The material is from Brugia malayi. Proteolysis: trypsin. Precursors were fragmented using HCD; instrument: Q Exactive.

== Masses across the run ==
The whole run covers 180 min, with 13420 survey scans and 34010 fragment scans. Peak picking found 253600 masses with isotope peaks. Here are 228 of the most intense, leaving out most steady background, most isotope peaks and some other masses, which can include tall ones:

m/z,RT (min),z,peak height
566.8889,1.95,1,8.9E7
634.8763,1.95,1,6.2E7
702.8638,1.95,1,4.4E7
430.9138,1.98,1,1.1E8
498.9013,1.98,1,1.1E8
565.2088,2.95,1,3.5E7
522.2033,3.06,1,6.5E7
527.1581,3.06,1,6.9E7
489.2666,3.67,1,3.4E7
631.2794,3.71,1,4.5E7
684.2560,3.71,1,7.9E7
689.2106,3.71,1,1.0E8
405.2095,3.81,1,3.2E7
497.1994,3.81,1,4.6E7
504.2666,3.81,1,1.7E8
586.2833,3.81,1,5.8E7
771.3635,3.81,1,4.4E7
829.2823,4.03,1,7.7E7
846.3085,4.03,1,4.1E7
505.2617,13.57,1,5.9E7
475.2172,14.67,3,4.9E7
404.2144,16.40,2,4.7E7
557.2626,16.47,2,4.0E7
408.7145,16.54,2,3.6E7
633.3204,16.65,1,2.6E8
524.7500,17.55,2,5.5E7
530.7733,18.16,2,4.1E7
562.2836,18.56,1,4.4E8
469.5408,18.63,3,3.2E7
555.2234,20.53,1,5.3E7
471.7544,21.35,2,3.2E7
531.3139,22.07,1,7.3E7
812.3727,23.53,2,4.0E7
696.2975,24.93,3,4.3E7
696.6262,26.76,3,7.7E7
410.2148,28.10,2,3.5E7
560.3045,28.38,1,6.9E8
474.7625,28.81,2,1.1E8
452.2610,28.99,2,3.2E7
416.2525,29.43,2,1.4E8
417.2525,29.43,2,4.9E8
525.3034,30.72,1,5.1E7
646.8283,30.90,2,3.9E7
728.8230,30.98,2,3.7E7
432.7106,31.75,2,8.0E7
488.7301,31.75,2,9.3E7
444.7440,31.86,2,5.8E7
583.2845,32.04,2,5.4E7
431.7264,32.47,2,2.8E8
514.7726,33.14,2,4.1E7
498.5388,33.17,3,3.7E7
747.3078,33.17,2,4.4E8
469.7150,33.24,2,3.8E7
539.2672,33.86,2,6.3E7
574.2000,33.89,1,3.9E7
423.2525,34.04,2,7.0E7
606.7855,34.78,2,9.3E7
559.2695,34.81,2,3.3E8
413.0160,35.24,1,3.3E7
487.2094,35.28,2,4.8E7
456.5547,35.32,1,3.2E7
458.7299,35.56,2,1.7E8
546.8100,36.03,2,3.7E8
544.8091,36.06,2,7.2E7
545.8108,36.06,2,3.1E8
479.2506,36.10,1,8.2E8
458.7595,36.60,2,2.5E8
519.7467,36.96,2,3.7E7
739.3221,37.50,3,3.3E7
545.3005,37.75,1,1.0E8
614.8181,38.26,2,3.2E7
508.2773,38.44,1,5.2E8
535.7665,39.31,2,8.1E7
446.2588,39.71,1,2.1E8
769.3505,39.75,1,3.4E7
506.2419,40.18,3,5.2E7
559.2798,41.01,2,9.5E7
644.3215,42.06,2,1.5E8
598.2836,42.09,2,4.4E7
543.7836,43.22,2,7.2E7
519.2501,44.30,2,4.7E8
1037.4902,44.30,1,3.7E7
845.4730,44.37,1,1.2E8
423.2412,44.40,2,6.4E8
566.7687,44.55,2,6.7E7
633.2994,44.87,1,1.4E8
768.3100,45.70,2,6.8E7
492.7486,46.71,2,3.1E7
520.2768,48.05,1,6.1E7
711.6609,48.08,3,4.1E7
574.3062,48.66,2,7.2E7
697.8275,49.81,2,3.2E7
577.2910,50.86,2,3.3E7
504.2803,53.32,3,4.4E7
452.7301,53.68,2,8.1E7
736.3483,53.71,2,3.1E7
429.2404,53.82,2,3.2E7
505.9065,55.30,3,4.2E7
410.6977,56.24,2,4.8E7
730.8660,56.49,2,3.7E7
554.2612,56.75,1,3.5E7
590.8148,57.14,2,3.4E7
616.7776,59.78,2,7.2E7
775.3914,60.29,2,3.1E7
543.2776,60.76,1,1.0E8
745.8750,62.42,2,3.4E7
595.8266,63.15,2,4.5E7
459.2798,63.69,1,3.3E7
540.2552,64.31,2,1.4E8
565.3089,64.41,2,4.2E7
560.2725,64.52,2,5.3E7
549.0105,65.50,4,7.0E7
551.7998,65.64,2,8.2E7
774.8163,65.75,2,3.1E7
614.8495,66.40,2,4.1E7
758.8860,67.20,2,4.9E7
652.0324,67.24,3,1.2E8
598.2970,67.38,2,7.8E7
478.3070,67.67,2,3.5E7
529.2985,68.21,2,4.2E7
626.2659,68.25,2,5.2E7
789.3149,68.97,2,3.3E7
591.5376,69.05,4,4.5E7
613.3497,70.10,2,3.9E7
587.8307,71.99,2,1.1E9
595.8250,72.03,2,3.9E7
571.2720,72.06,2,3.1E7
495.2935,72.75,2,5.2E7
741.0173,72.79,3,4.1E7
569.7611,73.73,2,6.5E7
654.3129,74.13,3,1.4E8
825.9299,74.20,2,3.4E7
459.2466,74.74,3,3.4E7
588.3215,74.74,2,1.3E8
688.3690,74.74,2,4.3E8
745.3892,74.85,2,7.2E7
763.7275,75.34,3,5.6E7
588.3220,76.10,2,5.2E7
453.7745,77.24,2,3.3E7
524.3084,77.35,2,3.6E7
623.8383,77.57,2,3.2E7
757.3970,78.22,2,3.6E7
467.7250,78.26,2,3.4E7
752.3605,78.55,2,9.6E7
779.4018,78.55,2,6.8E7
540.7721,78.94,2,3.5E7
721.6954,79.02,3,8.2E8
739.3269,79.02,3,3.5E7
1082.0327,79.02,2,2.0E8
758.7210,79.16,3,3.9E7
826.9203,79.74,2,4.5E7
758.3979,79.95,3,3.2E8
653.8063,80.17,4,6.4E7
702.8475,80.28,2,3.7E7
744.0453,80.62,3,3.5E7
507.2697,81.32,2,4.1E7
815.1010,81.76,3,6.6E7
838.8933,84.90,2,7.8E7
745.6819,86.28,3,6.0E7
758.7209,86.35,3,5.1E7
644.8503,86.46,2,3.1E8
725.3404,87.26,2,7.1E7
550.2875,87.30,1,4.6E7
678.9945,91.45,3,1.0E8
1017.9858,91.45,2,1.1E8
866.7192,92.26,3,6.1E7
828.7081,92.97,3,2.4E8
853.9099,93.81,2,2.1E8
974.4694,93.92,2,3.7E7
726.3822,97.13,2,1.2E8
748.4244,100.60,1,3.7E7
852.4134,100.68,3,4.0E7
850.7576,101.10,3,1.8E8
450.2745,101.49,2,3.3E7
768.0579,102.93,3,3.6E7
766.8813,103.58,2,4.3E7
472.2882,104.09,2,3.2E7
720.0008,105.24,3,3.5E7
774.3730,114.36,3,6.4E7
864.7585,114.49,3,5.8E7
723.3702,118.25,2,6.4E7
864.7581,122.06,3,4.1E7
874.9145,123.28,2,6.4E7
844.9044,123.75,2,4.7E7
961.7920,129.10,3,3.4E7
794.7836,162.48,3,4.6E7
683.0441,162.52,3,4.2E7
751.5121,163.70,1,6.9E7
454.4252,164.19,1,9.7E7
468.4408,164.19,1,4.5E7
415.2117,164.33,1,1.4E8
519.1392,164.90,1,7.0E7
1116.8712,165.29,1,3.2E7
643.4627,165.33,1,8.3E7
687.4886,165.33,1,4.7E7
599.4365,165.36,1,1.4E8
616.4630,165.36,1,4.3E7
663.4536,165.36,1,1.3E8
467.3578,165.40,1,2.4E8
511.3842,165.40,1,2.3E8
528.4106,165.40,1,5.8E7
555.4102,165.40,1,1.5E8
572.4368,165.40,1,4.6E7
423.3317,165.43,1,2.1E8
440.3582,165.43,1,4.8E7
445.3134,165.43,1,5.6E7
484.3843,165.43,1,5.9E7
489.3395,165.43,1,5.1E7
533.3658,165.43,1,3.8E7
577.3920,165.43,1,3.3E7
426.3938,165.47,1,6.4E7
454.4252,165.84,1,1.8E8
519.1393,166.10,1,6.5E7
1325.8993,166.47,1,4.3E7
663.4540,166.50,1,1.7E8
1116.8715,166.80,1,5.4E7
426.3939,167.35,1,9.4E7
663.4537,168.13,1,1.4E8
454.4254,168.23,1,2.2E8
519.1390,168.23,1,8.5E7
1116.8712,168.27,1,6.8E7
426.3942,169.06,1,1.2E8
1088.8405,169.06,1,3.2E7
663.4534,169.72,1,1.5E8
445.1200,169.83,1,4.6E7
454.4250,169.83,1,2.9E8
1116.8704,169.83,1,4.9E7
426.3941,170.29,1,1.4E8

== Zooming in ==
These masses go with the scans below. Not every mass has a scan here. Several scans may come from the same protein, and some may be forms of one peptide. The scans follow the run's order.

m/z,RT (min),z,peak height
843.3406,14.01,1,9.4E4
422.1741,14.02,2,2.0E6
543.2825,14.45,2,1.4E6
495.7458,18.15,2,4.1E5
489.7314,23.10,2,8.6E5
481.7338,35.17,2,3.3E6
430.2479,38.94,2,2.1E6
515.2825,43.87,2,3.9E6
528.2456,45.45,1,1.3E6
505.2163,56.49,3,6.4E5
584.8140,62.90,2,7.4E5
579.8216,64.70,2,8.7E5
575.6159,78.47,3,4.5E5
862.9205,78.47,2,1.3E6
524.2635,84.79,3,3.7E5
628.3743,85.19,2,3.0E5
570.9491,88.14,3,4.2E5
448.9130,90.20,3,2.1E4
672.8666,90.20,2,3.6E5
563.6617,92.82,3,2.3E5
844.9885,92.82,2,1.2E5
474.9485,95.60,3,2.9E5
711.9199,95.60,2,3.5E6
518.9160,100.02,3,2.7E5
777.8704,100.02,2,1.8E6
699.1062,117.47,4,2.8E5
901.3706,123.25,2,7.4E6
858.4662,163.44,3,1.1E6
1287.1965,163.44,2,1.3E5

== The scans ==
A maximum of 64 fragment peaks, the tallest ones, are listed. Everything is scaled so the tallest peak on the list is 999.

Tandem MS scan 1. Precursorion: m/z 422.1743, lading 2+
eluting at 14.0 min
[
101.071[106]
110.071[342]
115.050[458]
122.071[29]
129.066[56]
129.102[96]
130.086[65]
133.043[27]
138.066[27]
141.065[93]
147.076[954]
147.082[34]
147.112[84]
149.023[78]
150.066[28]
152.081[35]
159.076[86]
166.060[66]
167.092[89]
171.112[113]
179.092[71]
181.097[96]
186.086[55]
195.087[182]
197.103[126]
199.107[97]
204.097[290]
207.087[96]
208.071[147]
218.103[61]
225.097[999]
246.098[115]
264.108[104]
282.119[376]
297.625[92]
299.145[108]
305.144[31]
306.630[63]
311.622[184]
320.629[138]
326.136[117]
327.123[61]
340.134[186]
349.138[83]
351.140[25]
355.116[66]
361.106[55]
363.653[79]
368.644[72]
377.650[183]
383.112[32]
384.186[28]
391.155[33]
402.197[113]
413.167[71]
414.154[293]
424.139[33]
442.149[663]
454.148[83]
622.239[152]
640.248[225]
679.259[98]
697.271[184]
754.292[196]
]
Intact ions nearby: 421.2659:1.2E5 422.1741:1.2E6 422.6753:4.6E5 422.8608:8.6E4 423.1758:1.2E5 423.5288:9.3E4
Peak assignments: 147.08 (y2 +GA) | 204.10 (y3 +G) | 305.14 (y4 +T) | 402.20 (y5 +P) | 225.10 (b2 +SH) | 282.12 (b3 +G) | 442.15 (b4 +C[+57.0215]) | 640.25 (b6 +PT) | 320.63 (b6 2+) | 697.27 (b7 +G) | 349.14 (b7 2+) | 754.29 (b8 +G) | 377.65 (b8 2+) | 129.07 (y2-H2O) | 186.09 (y3-H2O) | 384.19 (y5-H2O) | 207.09 (b2-H2O) | 264.11 (b3-H2O) | 424.14 (b4-H2O) | 622.24 (b6-H2O) | 311.62 (b6-H2O 2+) | 679.26 (b7-H2O) | 340.13 (b7-H2O 2+) | 368.64 (b8-H2O 2+) | 197.10 (a2) | 414.15 (a4) | 413.17 (parent-H2O 2+) | 115.05 (int GG) | 141.07 (int TG-H2O) | 159.08 (int TG) | 167.09 (int HG-CO) | 171.11 (int PT-CO) | 181.10 (int PT-H2O) | 195.09 (int HG) | 199.11 (int PT) | 355.12 (int HGC[+57.0215]) | 110.07 (imm(H)) | 133.04 (imm(C(cam)))
Candidates, best first:
  SHGC[+57.0215]PTGGA [99%]
From: BMA-CCG-1, isoform a (bma-ccg-1, A0A0K0JR01)

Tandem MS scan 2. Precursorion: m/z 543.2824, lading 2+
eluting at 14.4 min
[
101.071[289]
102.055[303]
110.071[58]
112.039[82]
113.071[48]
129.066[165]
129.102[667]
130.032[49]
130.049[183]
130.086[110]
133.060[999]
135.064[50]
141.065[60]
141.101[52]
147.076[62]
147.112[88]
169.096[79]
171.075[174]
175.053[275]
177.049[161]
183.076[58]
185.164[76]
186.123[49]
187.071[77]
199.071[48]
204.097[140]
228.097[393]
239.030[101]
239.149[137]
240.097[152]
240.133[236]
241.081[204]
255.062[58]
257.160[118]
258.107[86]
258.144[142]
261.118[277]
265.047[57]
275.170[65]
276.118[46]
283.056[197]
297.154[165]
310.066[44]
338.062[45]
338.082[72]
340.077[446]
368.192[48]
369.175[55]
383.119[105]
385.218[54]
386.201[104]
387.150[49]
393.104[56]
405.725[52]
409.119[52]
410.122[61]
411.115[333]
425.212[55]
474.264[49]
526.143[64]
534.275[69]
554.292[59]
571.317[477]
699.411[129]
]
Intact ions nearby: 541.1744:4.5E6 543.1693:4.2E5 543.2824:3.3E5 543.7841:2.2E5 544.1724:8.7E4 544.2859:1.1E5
Peak assignments: 147.11 (y1 +K) | 275.17 (y2 +Q) | 474.26 (y4 +AQ) | 571.32 (y5 +P) | 699.41 (y6 +K) | 130.05 (b1 +[+42.0106]-S) | 387.15 (b3 +EQ) | 129.10 (y1-H2O) | 130.09 (y1-NH3) | 257.16 (y2-H2O) | 258.14 (y2-NH3) | 385.22 (y3-H2O) | 386.20 (y3-NH3) | 554.29 (y5-NH3) | 405.73 (y7-NH3 2+) | 241.08 (b2-H2O) | 102.06 (a1) | 534.28 (parent-H2O 2+) | 297.15 (int PAQ) | 425.21 (int PAQQ) | 101.07 (imm(Q))
Candidates, best first:
  [+42.0106]-SEQKPAQQK [98%]
From: Skp1-related protein (Bma-skr-2, A0A1I9G090)

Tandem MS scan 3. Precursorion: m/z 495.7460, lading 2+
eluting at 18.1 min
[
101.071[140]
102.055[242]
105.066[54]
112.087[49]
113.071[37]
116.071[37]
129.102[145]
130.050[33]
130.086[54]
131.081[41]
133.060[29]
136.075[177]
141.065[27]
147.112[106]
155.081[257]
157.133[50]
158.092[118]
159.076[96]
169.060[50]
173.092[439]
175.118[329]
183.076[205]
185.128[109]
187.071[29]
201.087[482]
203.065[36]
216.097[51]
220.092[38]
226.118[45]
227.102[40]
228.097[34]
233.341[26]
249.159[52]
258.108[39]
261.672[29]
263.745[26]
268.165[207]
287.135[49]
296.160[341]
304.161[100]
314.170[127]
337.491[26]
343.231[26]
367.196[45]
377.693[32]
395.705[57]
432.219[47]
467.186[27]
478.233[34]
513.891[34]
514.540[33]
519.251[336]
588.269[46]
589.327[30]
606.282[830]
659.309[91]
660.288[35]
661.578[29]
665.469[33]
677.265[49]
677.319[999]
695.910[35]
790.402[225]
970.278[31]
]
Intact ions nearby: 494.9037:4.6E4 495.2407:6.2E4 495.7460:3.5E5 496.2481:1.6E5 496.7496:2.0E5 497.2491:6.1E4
Peak assignments: 175.12 (y1 +R) | 304.16 (y2 +E) | 432.22 (y3 +Q) | 519.25 (y4 +S) | 606.28 (y5 +S) | 677.32 (y6 +A) | 790.40 (y7 +I) | 395.71 (y7 2+) | 201.09 (b2 +EA) | 314.17 (b3 +I) | 158.09 (y1-NH3) | 287.14 (y2-NH3) | 588.27 (y5-H2O) | 659.31 (y6-H2O) | 660.29 (y6-NH3) | 183.08 (b2-H2O) | 296.16 (b3-H2O) | 367.20 (b4-H2O) | 102.06 (a1) | 173.09 (a2) | 131.08 (int AS-CO) | 141.07 (int AS-H2O) | 157.13 (int AI-CO) | 159.08 (int AS) | 185.13 (int AI) | 216.10 (int SQ) | 258.11 (int QE) | 101.07 (imm(Q)) | 112.09 (imm(R-NH3))
Candidates, best first:
  EAIASSQER [99%]
From: Bm10216 (Bm10216, A0A0J9Y9S2)

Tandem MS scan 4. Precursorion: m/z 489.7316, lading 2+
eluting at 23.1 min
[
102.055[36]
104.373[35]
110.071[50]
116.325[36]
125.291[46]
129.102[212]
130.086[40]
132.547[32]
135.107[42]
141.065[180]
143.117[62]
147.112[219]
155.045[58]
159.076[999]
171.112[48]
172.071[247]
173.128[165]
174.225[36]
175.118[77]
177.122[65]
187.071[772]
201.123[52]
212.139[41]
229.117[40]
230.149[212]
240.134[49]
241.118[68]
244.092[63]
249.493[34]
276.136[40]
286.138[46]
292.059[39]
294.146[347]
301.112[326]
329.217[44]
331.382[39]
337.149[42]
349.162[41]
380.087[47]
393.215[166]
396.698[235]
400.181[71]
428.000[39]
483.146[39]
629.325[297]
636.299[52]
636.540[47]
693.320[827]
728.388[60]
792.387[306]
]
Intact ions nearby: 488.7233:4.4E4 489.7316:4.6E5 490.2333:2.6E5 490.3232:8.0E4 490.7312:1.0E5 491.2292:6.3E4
Peak assignments: 147.11 (y1 +K) | 294.15 (y2 +M[+15.9949]) | 393.22 (y3 +V) | 636.30 (y5 +NE) | 693.32 (y6 +G) | 792.39 (y7 +V) | 396.70 (y7 2+) | 187.07 (b2 +DA) | 286.14 (b3 +V) | 129.10 (y1-H2O) | 130.09 (y1-NH3) | 230.15 (y2-CH4SO) | 276.14 (y2-H2O) | 329.22 (y3-CH4SO) | 629.33 (y6-CH4SO) | 728.39 (y7-CH4SO) | 159.08 (a2) | 143.12 (int AV-CO) | 171.11 (int AV) | 172.07 (int GN) | 201.12 (int EV-CO) | 229.12 (int EV) | 244.09 (int NE) | 301.11 (int GNE) | 400.18 (int VGNE) | 102.06 (imm(E))
Candidates, best first:
  DAVGNEVM[+15.9949]K [99%]
From: BMA-CCG-1, isoform a (bma-ccg-1, A0A0K0JR01)

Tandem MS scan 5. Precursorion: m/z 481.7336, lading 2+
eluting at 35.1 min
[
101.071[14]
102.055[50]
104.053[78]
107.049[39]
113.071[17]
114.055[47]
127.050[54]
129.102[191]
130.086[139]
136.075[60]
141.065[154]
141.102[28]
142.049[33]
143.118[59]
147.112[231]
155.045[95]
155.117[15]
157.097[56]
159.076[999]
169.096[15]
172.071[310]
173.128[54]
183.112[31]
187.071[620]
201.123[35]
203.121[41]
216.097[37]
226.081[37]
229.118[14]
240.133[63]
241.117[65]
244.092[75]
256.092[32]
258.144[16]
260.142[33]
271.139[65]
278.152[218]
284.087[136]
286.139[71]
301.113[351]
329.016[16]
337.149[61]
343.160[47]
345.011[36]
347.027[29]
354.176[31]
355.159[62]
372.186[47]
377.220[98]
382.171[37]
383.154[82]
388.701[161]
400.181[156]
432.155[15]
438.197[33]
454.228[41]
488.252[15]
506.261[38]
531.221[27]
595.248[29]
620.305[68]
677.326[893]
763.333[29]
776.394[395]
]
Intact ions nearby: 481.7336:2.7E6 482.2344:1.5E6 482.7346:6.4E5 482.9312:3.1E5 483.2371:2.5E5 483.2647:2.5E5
Against scan 4, the neutral mass is about 16.00 Da lighter. Shared peaks include scan 4's b2, b3 and y1. Moved by the same mass: that scan's y2 to 278.15, y3 to 377.22, y5 to 620.31, y6 to 677.33, y7 to 776.39.
Peak assignments: 147.11 (y1 +K) | 278.15 (y2 +M) | 377.22 (y3 +V) | 506.26 (y4 +E) | 620.31 (y5 +N) | 677.33 (y6 +G) | 776.39 (y7 +V) | 388.70 (y7 2+) | 187.07 (b2 +DA) | 286.14 (b3 +V) | 343.16 (b4 +G) | 129.10 (y1-H2O) | 130.09 (y1-NH3) | 260.14 (y2-H2O) | 488.25 (y4-H2O) | 159.08 (a2) | 258.14 (a3) | 157.10 (int VG) | 172.07 (int GN) | 201.12 (int EV-CO) | 216.10 (int NE-CO) | 226.08 (int NE-H2O) | 229.12 (int EV) | 244.09 (int NE) | 271.14 (int VGN) | 301.11 (int GNE) | 400.18 (int VGNE) | 102.06 (imm(E)) | 104.05 (imm(M))
Candidates, best first:
  DAVGNEVMK [99%]
From: BMA-CCG-1, isoform a (bma-ccg-1, A0A0K0JR01)

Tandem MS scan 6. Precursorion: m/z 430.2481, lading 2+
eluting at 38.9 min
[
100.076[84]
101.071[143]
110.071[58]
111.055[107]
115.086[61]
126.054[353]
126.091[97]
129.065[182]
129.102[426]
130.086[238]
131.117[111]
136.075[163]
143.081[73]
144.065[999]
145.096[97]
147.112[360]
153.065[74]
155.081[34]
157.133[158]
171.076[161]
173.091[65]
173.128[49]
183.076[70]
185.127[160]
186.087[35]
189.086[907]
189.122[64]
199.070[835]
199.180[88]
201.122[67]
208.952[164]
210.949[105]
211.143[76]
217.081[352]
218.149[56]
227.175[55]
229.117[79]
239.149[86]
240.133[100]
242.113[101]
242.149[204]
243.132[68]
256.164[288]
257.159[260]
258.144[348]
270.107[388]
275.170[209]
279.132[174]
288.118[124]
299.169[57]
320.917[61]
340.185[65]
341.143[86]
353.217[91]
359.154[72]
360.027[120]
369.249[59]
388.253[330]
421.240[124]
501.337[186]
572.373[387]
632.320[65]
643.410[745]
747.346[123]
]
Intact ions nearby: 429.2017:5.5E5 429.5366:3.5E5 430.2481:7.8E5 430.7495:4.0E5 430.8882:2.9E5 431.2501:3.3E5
Peak assignments: 147.11 (y1 +K) | 275.17 (y2 +Q) | 388.25 (y3 +L) | 501.34 (y4 +I) | 572.37 (y5 +A) | 643.41 (y6 +A) | 217.08 (b2 +DT) | 288.12 (b3 +A) | 359.15 (b4 +A) | 129.10 (y1-H2O) | 130.09 (y1-NH3) | 257.16 (y2-H2O) | 258.14 (y2-NH3) | 199.07 (b2-H2O) | 270.11 (b3-H2O) | 341.14 (b4-H2O) | 189.09 (a2) | 421.24 (parent-H2O 2+) | 115.09 (int AA-CO) | 143.08 (int AA) | 145.10 (int TA-CO) | 155.08 (int TA-H2O) | 157.13 (int AI-CO) | 173.09 (int TA) | 185.13 (int AI) | 199.18 (int IL-CO) | 227.18 (int IL) | 242.15 (int LQ) | 256.16 (int AAI) | 369.25 (int AAIL) | 101.07 (imm(Q))
Candidates, best first:
  DTAAILQK [99%]
From: BMA-CCG-1, isoform a (bma-ccg-1, A0A0K0JR01)

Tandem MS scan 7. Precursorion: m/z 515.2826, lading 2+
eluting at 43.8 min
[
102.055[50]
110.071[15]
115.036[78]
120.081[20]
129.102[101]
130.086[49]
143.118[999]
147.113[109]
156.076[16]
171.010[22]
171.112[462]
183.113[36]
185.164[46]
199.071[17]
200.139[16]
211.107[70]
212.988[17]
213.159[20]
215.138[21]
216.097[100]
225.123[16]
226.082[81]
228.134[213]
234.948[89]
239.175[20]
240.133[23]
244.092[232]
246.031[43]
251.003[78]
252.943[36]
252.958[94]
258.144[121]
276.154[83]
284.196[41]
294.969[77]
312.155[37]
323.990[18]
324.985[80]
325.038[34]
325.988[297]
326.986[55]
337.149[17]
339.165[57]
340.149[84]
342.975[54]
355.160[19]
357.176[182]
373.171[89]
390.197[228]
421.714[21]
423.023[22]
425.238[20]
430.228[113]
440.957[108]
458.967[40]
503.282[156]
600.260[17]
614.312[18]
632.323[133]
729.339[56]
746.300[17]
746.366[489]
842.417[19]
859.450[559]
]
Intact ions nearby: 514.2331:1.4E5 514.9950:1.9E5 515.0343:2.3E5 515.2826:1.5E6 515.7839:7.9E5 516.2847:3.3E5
Peak assignments: 147.11 (y1 +K) | 276.15 (y2 +E) | 390.20 (y3 +N) | 503.28 (y4 +L) | 632.32 (y5 +E) | 746.37 (y6 +N) | 859.45 (y7 +I) | 430.23 (y7 2+) | 171.11 (b2 +AV) | 284.20 (b3 +I) | 129.10 (y1-H2O) | 130.09 (y1-NH3) | 258.14 (y2-H2O) | 373.17 (y3-NH3) | 614.31 (y5-H2O) | 729.34 (y6-NH3) | 842.42 (y7-NH3) | 421.71 (y7-NH3 2+) | 143.12 (a2) | 185.16 (int VI-CO) | 200.14 (int IN-CO) | 213.16 (int VI) | 216.10 (int NE-CO) | 226.08 (int NE-H2O) | 228.13 (int IN) | 244.09 (int NE) | 339.17 (int INE-H2O) | 357.18 (int INE) | 102.06 (imm(E))
Candidates, best first:
  AVINELNEK [99%]
From: BMA-CCG-1, isoform a (bma-ccg-1, A0A0K0JR01)

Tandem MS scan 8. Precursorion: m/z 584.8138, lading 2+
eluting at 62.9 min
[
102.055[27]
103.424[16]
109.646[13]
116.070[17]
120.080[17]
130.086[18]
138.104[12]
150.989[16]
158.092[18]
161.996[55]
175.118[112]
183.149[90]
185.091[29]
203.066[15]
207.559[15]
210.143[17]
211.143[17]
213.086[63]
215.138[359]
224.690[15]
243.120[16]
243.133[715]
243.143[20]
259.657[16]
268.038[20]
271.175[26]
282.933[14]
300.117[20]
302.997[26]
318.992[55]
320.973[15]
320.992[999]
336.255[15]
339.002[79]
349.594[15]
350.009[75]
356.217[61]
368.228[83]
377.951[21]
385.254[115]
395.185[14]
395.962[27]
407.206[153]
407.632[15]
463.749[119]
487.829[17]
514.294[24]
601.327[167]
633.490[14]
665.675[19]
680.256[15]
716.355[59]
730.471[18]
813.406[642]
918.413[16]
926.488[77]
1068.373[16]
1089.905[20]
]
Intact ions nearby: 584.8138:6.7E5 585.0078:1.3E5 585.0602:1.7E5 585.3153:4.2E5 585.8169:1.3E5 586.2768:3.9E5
Peak assignments: 175.12 (y1 +R) | 385.25 (y3 +PI) | 514.29 (y4 +E) | 601.33 (y5 +S) | 716.36 (y6 +D) | 813.41 (y7 +P) | 407.21 (y7 2+) | 926.49 (y8 +I) | 463.75 (y8 2+) | 243.13 (b2 +LE) | 356.22 (b3 +I) | 158.09 (y1-NH3) | 271.18 (y2-NH3) | 368.23 (y3-NH3) | 215.14 (a2) | 183.15 (int IP-CO) | 185.09 (int PD-CO) | 203.07 (int DS) | 211.14 (int IP) | 213.09 (int PD) | 300.12 (int PDS) | 102.06 (imm(E))
Candidates, best first:
  LEIPDSEPIR [99%]
From: eIF-4F 25 kDa subunit (bma-ife-3, A0A0K0J301)

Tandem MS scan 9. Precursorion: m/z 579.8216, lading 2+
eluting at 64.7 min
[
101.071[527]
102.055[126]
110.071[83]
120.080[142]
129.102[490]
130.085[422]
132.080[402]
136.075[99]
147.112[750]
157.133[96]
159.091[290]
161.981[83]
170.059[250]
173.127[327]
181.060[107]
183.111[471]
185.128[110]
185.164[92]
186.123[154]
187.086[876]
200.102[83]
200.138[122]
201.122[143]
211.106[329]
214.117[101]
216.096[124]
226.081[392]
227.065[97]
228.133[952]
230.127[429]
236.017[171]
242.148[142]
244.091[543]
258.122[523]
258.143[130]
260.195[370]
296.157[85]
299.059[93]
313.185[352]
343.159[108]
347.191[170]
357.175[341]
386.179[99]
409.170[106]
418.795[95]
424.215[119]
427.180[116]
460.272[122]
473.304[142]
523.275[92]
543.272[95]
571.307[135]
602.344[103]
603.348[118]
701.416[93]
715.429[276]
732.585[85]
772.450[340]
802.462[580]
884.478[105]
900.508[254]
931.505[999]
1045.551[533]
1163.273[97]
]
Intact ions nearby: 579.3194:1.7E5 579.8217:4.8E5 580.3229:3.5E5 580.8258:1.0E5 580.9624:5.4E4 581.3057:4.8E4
Peak assignments: 147.11 (y1 +K) | 260.20 (y2 +L) | 473.30 (y4 +NV) | 602.34 (y5 +E) | 715.43 (y6 +L) | 802.46 (y7 +S) | 931.51 (y8 +E) | 1045.55 (y9 +N) | 523.28 (y9 2+) | 228.13 (b2 +IN) | 357.18 (b3 +E) | 129.10 (y1-H2O) | 130.09 (y1-NH3) | 211.11 (b2-NH3) | 427.18 (b4-NH3) | 200.14 (a2) | 571.31 (parent-NH3 2+) | 343.16 (int ENV) | 102.06 (imm(E))
Candidates, best first:
  INESLENVLK [99%]
From: Bm10153 (Bm10153, A0A0H5BRY2)

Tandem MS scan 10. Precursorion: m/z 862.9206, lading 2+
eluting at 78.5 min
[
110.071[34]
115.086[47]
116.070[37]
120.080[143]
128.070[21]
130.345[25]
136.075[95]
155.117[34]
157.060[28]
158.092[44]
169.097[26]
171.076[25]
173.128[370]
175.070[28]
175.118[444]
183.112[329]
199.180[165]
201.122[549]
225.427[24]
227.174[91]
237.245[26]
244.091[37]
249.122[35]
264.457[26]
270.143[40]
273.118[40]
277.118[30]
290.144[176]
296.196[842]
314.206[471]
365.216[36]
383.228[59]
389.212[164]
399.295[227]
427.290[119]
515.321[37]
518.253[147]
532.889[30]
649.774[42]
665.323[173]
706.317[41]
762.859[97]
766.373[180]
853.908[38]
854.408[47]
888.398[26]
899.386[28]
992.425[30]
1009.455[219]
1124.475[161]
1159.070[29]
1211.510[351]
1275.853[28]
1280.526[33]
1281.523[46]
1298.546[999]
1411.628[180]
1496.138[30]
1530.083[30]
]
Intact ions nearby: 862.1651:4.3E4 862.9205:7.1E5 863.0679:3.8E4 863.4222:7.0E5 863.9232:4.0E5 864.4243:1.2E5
Peak assignments: 175.12 (y1 +R) | 290.14 (y2 +D) | 389.21 (y3 +V) | 518.25 (y4 +E) | 665.32 (y5 +F) | 766.37 (y6 +T) | 1009.46 (y8 +NE) | 1124.48 (y9 +D) | 1211.51 (y10 +S) | 1298.55 (y11 +S) | 649.77 (y11 2+) | 1411.63 (y12 +I) | 706.32 (y12 2+) | 762.86 (y13 2+ +L) | 201.12 (b2 +IS) | 314.21 (b3 +L) | 427.29 (b4 +I) | 158.09 (y1-NH3) | 273.12 (y2-NH3) | 992.43 (y8-NH3) | 1280.53 (y11-H2O) | 1281.52 (y11-NH3) | 183.11 (b2-H2O) | 296.20 (b3-H2O) | 173.13 (a2) | 399.30 (a4) | 853.91 (parent-H2O 2+) | 854.41 (parent-NH3 2+) | 157.06 (int SS-H2O) | 175.07 (int SS) | 199.18 (int LI-CO) | 227.17 (int LI) | 244.09 (int NE) | 249.12 (int TF) | 277.12 (int FE) | 120.08 (imm(F))
Candidates, best first:
  ISLISSDNETFEVDR [99%]
From: Skp1-related protein (Bma-skr-2, A0A1I9G090)

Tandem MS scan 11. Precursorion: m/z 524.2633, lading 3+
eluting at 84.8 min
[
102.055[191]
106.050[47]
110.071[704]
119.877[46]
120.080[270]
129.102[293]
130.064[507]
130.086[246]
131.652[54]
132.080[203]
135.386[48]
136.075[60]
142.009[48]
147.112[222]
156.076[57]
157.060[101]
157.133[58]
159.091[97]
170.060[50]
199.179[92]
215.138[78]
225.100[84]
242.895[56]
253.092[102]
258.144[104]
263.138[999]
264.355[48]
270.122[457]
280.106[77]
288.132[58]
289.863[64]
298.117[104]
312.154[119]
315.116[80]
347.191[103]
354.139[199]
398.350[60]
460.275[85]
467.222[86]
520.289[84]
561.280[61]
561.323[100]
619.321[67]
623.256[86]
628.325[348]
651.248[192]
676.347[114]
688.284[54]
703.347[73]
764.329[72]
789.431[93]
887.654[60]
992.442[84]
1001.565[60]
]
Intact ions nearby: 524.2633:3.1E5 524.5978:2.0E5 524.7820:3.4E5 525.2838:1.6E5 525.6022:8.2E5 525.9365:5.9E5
Peak assignments: 147.11 (y1 +K) | 347.19 (y3 +AE) | 460.28 (y4 +I) | 561.32 (y5 +T) | 676.35 (y6 +D) | 789.43 (y7 +L) | 520.29 (y9 2+ +HL) | 628.33 (y11 2+ +TD) | 129.10 (y1-H2O) | 130.09 (y1-NH3) | 258.14 (y2-H2O) | 619.32 (y11-H2O 2+) | 298.12 (b2-H2O) | 651.25 (b5-H2O) | 764.33 (b6-H2O) | 992.44 (b8-H2O) | 102.06 (a1) | 288.13 (a2) | 354.14 (int TDH) | 467.22 (int TDHL) | 110.07 (imm(H)) | 159.09 (imm(W))
Candidates, best first:
  EWTDHLLDTIAEK [99%]
From: Dynein heavy chain, cytoplasmic (Bma-dhc-1, A0A1P6C721)

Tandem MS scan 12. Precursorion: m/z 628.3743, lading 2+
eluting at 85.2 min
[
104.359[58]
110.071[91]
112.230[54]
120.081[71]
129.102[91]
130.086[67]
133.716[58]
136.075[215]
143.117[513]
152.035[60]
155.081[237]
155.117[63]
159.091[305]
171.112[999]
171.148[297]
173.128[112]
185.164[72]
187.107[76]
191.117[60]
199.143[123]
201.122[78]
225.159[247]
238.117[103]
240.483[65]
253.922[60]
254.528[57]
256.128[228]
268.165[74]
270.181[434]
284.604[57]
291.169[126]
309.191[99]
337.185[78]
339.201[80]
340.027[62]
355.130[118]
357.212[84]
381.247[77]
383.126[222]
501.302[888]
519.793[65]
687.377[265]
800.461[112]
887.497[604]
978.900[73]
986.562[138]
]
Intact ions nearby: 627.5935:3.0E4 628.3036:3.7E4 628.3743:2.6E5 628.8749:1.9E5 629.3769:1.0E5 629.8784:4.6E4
Peak assignments: 501.30 (y5) | 687.38 (y6 +W) | 800.46 (y7 +L) | 887.50 (y8 +S) | 986.56 (y9 +V) | 171.11 (b2 +VA) | 270.18 (b3 +V) | 129.10 (y1-H2O) | 130.09 (y1-NH3) | 143.12 (a2) | 155.08 (int PG) | 171.15 (int VV-CO) | 173.13 (int SL-CO) | 187.11 (int VS) | 199.14 (int VV) | 201.12 (int SL) | 238.12 (int PGT-H2O) | 256.13 (int PGT) | 357.21 (int AVVS) | 159.09 (imm(W))
Candidates, best first:
  VAVVSLWPGTVK [99%]
From: Bm14824, isoform a (Bm14824, A0A0K0J1U2)

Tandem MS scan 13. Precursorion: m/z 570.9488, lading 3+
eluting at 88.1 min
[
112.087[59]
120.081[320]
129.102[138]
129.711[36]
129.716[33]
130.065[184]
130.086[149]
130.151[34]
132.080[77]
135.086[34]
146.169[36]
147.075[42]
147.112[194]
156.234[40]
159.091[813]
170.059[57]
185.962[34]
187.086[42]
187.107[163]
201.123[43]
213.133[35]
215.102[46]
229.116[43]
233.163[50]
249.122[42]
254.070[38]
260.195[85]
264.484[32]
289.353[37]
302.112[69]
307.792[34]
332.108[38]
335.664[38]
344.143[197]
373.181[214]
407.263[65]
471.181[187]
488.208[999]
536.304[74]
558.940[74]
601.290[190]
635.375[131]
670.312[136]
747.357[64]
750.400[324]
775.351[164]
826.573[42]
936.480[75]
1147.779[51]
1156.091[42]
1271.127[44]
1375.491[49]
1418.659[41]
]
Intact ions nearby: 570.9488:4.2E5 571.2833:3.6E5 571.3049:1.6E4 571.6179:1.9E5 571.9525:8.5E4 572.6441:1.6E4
Peak assignments: 147.11 (y1 +K) | 260.20 (y2 +L) | 407.26 (y3 +F) | 536.30 (y4 +E) | 635.38 (y5 +V) | 750.40 (y6 +D) | 936.48 (y7 +W) | 373.18 (b3 +RTD) | 488.21 (b4 +D) | 601.29 (b5 +I) | 775.35 (b7 +SS) | 129.10 (y1-H2O) | 130.09 (y1-NH3) | 471.18 (b4-NH3) | 670.31 (b6-H2O) | 335.66 (b6-H2O 2+) | 747.36 (a7) | 187.11 (int DV-CO) | 201.12 (int IS) | 215.10 (int DV) | 229.12 (int DI) | 302.11 (int WD) | 332.11 (int TDD) | 344.14 (int DDI) | 112.09 (imm(R-NH3)) | 120.08 (imm(F)) | 159.09 (imm(W))
Candidates, best first:
  RTDDISSWDVEFLK [99%]
From: Skp1-related protein (Bma-skr-2, A0A1I9G090)

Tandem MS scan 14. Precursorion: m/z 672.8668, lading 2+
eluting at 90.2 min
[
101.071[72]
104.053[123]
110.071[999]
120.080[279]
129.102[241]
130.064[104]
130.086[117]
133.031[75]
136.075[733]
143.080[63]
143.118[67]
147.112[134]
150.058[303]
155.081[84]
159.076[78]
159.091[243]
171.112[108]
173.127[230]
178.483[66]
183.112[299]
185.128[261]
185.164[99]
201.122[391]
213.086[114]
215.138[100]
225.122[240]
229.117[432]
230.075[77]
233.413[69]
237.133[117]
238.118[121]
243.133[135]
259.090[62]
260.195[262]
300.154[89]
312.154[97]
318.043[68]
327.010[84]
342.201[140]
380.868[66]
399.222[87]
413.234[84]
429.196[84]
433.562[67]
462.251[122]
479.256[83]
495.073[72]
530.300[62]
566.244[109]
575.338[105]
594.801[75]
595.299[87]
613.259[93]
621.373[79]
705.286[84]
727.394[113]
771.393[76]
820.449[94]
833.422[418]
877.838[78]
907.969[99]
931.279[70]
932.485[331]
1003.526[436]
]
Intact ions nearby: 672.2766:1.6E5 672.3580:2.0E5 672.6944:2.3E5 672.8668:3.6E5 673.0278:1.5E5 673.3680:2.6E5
Peak assignments: 147.11 (y1 +K) | 260.20 (y2 +L) | 462.25 (y4 +SD) | 575.34 (y5 +L) | 833.42 (y7 +EE) | 932.49 (y8 +V) | 1003.53 (y9 +A) | 229.12 (b2 +LD) | 342.20 (b3 +I) | 413.23 (b4 +A) | 129.10 (y1-H2O) | 130.09 (y1-NH3) | 201.12 (a2) | 300.15 (int DIA) | 399.22 (int DIAV) | 429.20 (int AVEE)
Candidates, best first:
  LDIAVEELSDLK [99%]
From: Dynein heavy chain, cytoplasmic (Bma-dhc-1, A0A1P6C721)

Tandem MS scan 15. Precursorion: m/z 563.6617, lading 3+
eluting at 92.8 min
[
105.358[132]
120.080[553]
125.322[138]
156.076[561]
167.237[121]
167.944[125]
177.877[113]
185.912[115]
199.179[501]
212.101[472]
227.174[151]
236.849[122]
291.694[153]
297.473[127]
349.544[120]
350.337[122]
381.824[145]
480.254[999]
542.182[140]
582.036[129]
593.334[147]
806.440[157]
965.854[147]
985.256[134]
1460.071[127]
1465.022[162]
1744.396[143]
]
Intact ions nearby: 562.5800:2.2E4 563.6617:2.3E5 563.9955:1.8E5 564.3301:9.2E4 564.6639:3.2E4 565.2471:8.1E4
Peak assignments: 156.08 (y1 +H) | 480.25 (y4 +PNI) | 593.33 (y5 +L) | 806.44 (y8 +GGV) | 227.17 (b2 +LL) | 199.18 (a2) | 212.10 (int PN)
Candidates, best first:
  LLSGVTIAQGGVLPNIH [90%]
From: a variant or close relative of Histone H2A (Bm9762, A0A4E9FLE5)

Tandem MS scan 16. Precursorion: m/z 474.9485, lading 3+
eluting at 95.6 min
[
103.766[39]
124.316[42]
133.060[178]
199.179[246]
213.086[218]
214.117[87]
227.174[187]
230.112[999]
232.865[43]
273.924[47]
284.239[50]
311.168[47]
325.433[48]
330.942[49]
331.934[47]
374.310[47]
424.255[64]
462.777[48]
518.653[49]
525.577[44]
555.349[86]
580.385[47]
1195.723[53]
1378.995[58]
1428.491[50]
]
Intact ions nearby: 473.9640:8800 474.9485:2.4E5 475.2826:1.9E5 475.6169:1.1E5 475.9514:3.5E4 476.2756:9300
Peak assignments: 133.06 (y1 +N) | 230.11 (y2 +P) | 227.17 (b2 +LL) | 555.35 (b6) | 213.09 (y2-NH3) | 424.26 (y4-H2O) | 199.18 (a2) | 214.12 (int GGV)
Candidates, best first:
  LLAGVTIAQGGVLPN [90%]
From: Histone H2A (Bm9762, A0A4E9FLE5)

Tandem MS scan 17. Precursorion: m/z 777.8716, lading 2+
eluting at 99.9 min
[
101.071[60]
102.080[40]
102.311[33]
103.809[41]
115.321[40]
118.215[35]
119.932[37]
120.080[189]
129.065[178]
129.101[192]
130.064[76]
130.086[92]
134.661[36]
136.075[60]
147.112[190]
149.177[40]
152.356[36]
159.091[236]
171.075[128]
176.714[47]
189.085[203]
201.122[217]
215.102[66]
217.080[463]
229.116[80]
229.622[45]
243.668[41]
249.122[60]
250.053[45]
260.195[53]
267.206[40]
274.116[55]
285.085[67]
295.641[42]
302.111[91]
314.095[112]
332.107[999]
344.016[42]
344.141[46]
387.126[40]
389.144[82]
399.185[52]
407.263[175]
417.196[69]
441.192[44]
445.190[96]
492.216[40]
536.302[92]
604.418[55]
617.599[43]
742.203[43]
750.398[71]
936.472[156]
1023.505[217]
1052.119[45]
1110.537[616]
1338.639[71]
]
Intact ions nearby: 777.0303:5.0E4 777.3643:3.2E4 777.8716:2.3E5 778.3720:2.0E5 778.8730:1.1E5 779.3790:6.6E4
Against scan 13, the neutral mass is about 156.10 Da lighter. Recurring here: that scan's y1, y2, y3, y4, y6 and y7. Shifted by that mass: scan 13's b3 to 217.08 (b2 here), b4 to 332.11 (b3 here), b5 to 445.19 (b4 here).
Peak assignments: 147.11 (y1 +K) | 260.20 (y2 +L) | 407.26 (y3 +F) | 536.30 (y4 +E) | 750.40 (y6 +DV) | 936.47 (y7 +W) | 1023.51 (y8 +S) | 1110.54 (y9 +S) | 1338.64 (y11 +DI) | 217.08 (b2 +TD) | 332.11 (b3 +D) | 445.19 (b4 +I) | 129.10 (y1-H2O) | 130.09 (y1-NH3) | 314.10 (b3-H2O) | 189.09 (a2) | 417.20 (a4) | 201.12 (int IS) | 215.10 (int DV) | 229.12 (int DI) | 274.12 (int SW) | 302.11 (int WD) | 344.14 (int DDI) | 389.14 (int SWD) | 120.08 (imm(F)) | 159.09 (imm(W))
Candidates, best first:
  TDDISSWDVEFLK [99%]
From: Skp1-related protein (Bma-skr-2, A0A1I9G090)

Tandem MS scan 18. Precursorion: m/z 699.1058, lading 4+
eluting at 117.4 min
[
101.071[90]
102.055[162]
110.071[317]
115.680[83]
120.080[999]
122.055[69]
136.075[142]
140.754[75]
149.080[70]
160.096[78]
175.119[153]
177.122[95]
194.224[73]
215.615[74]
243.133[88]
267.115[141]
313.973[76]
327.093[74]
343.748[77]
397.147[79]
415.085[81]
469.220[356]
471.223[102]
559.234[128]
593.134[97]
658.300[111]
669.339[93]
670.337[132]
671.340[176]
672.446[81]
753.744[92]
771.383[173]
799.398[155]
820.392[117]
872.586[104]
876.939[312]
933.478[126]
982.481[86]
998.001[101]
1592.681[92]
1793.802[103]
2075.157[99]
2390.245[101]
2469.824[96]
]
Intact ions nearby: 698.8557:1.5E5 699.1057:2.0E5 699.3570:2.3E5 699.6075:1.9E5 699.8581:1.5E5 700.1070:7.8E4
Peak assignments: 175.12 (y1 +R) | 469.22 (y3 +MY) | 669.34 (y5 +SI) | 559.23 (b5) | 658.30 (b6 +V) | 771.38 (b7 +L) | 820.39 (b15 2+) | 876.94 (b16 2+ +L) | 933.48 (b17 2+ +L) | 998.00 (b18 2+ +E) | 243.13 (int LE) | 101.07 (imm(Q)) | 102.06 (imm(E)) | 110.07 (imm(H)) | 120.08 (imm(F)) | 136.08 (imm(Y)) | 670.34 (y5 isotope) | 671.34 (y5 2nd isotope)
Candidates, best first:
  DKEADVLFLGDDHIALLEQSIMYR via the M+2 peak [90%]
From: Bm10153 (Bm10153, A0A0H5BRY2)

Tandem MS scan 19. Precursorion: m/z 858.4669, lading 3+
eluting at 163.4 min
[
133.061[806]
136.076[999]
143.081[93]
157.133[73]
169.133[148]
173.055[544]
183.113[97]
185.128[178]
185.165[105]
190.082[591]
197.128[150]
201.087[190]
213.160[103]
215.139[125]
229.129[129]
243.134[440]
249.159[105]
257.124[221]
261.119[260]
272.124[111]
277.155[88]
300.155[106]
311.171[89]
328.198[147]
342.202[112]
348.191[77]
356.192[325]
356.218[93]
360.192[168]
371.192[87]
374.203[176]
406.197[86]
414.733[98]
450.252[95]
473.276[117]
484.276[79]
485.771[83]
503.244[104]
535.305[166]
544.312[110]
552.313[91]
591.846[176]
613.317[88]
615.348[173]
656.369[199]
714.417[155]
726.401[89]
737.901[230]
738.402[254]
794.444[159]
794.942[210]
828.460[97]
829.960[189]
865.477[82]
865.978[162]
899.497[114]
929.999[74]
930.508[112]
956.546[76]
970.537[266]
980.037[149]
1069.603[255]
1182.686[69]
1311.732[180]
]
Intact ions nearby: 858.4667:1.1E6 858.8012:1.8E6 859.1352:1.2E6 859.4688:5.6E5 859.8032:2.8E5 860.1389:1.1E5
Peak assignments: 133.06 (y1 +N) | 190.08 (y2 +G) | 261.12 (y3 +A) | 374.20 (y4 +L) | 503.24 (y5 +E) | 356.19 (b5) | 552.31 (b7 +PV) | 828.46 (b9 +YL) | 899.50 (b10 +A) | 970.54 (b11 +A) | 1069.60 (b12 +V) | 1182.69 (b13 +L) | 1311.73 (b14 +E) | 173.06 (y2-NH3) | 328.20 (a5) | 143.08 (int AA) | 157.13 (int LA-CO) | 169.13 (int PV-CO) | 185.13 (int LA) | 185.17 (int VL-CO) | 197.13 (int PV) | 201.09 (int AE) | 213.16 (int VL) | 215.14 (int LE-CO) | 243.13 (int LE) | 249.16 (int YL-CO) | 257.12 (int GAGA) | 272.12 (int AAE) | 277.16 (int YL) | 300.16 (int AEV) | 342.20 (int VLE) | 348.19 (int YLA) | 356.22 (int LEL) | 360.19 (int PVY) | 371.19 (int AAEV) | 406.20 (int LEY) | 473.28 (int PVYL) | 544.31 (int PVYLA) | 615.35 (int PVYLAA) | 136.08 (imm(Y))
Candidates, best first:
  VGAGAPVYLAAVLEYLAAEVLELAGN [99%]
From: Histone H2A (Bm9762, A0A4E9FLE5)

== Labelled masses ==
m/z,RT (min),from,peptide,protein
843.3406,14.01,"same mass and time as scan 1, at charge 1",SHGC[+57.0215]PTGGA,bma-ccg-1
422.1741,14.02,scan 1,SHGC[+57.0215]PTGGA,bma-ccg-1
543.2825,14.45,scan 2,[+42.0106]-SEQKPAQQK,Bma-skr-2
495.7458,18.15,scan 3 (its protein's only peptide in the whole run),EAIASSQER,Bm10216 (A0A0J9Y9S2) (rests on one peptide)
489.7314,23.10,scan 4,DAVGNEVM[+15.9949]K,bma-ccg-1
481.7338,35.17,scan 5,DAVGNEVMK,bma-ccg-1
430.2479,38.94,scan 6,DTAAILQK,bma-ccg-1
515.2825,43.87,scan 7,AVINELNEK,bma-ccg-1
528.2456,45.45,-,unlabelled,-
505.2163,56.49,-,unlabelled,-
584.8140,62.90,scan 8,LEIPDSEPIR,bma-ife-3
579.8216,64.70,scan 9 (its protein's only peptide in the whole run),INESLENVLK,Bm10153 (A0A0H5BRY2) (rests on one peptide)
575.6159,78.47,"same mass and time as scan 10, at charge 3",ISLISSDNETFEVDR,Bma-skr-2
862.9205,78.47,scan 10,ISLISSDNETFEVDR,Bma-skr-2
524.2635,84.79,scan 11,EWTDHLLDTIAEK,Bma-dhc-1
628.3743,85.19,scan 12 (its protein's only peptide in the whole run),VAVVSLWPGTVK,"Bm14824, isoform a (A0A0K0J1U2) (rests on one peptide)"
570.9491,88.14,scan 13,RTDDISSWDVEFLK,Bma-skr-2
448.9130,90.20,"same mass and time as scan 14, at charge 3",LDIAVEELSDLK,Bma-dhc-1
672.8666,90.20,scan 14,LDIAVEELSDLK,Bma-dhc-1
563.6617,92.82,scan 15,LLSGVTIAQGGVLPNIH,a variant or close relative of Histone H2A (A0A4E9FLE5)
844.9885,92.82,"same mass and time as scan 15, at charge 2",LLSGVTIAQGGVLPNIH,a variant or close relative of Histone H2A (A0A4E9FLE5)
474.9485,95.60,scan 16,LLAGVTIAQGGVLPN,Histone H2A (A0A4E9FLE5)
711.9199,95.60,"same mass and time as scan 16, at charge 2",LLAGVTIAQGGVLPN,Histone H2A (A0A4E9FLE5)
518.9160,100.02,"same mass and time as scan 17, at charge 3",TDDISSWDVEFLK,Bma-skr-2
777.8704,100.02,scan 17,TDDISSWDVEFLK,Bma-skr-2
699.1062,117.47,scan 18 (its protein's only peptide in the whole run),DKEADVLFLGDDHIALLEQSIMYR via the M+2 peak,Bm10153 (A0A0H5BRY2) (rests on one peptide)
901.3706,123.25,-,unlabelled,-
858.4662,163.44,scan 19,VGAGAPVYLAAVLEYLAAEVLELAGN,Histone H2A (A0A4E9FLE5)
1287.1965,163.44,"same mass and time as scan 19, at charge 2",VGAGAPVYLAAVLEYLAAEVLELAGN,Histone H2A (A0A4E9FLE5)

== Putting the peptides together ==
- Scans 1, 4, 5, 6 and 7: 4 peptides of BMA-CCG-1, isoform a (bma-ccg-1, A0A0K0JR01). These scans cover residues 34-41, 124-132, 172-180 and 226-234 of its 234 residues.
- Scans 2, 10, 13 and 17: 4 peptides of Skp1-related protein (Bma-skr-2, A0A1I9G090). These scans cover residues 32-55 and 123-136 of its 207 residues.
- Scans 9 and 18: 2 peptides of Bm10153 (Bm10153, A0A0H5BRY2). These scans cover residues 28-51 and 132-141 of its 195 residues.
- Scans 11 and 14: 2 peptides of Dynein heavy chain, cytoplasmic (Bma-dhc-1, A0A1P6C721). These scans cover residues 1288-1299 and 2797-2809 of its 4582 residues.
- Scans 15, 16 and 19: 3 peptides of Histone H2A (Bm9762, A0A4E9FLE5) or of its close relatives.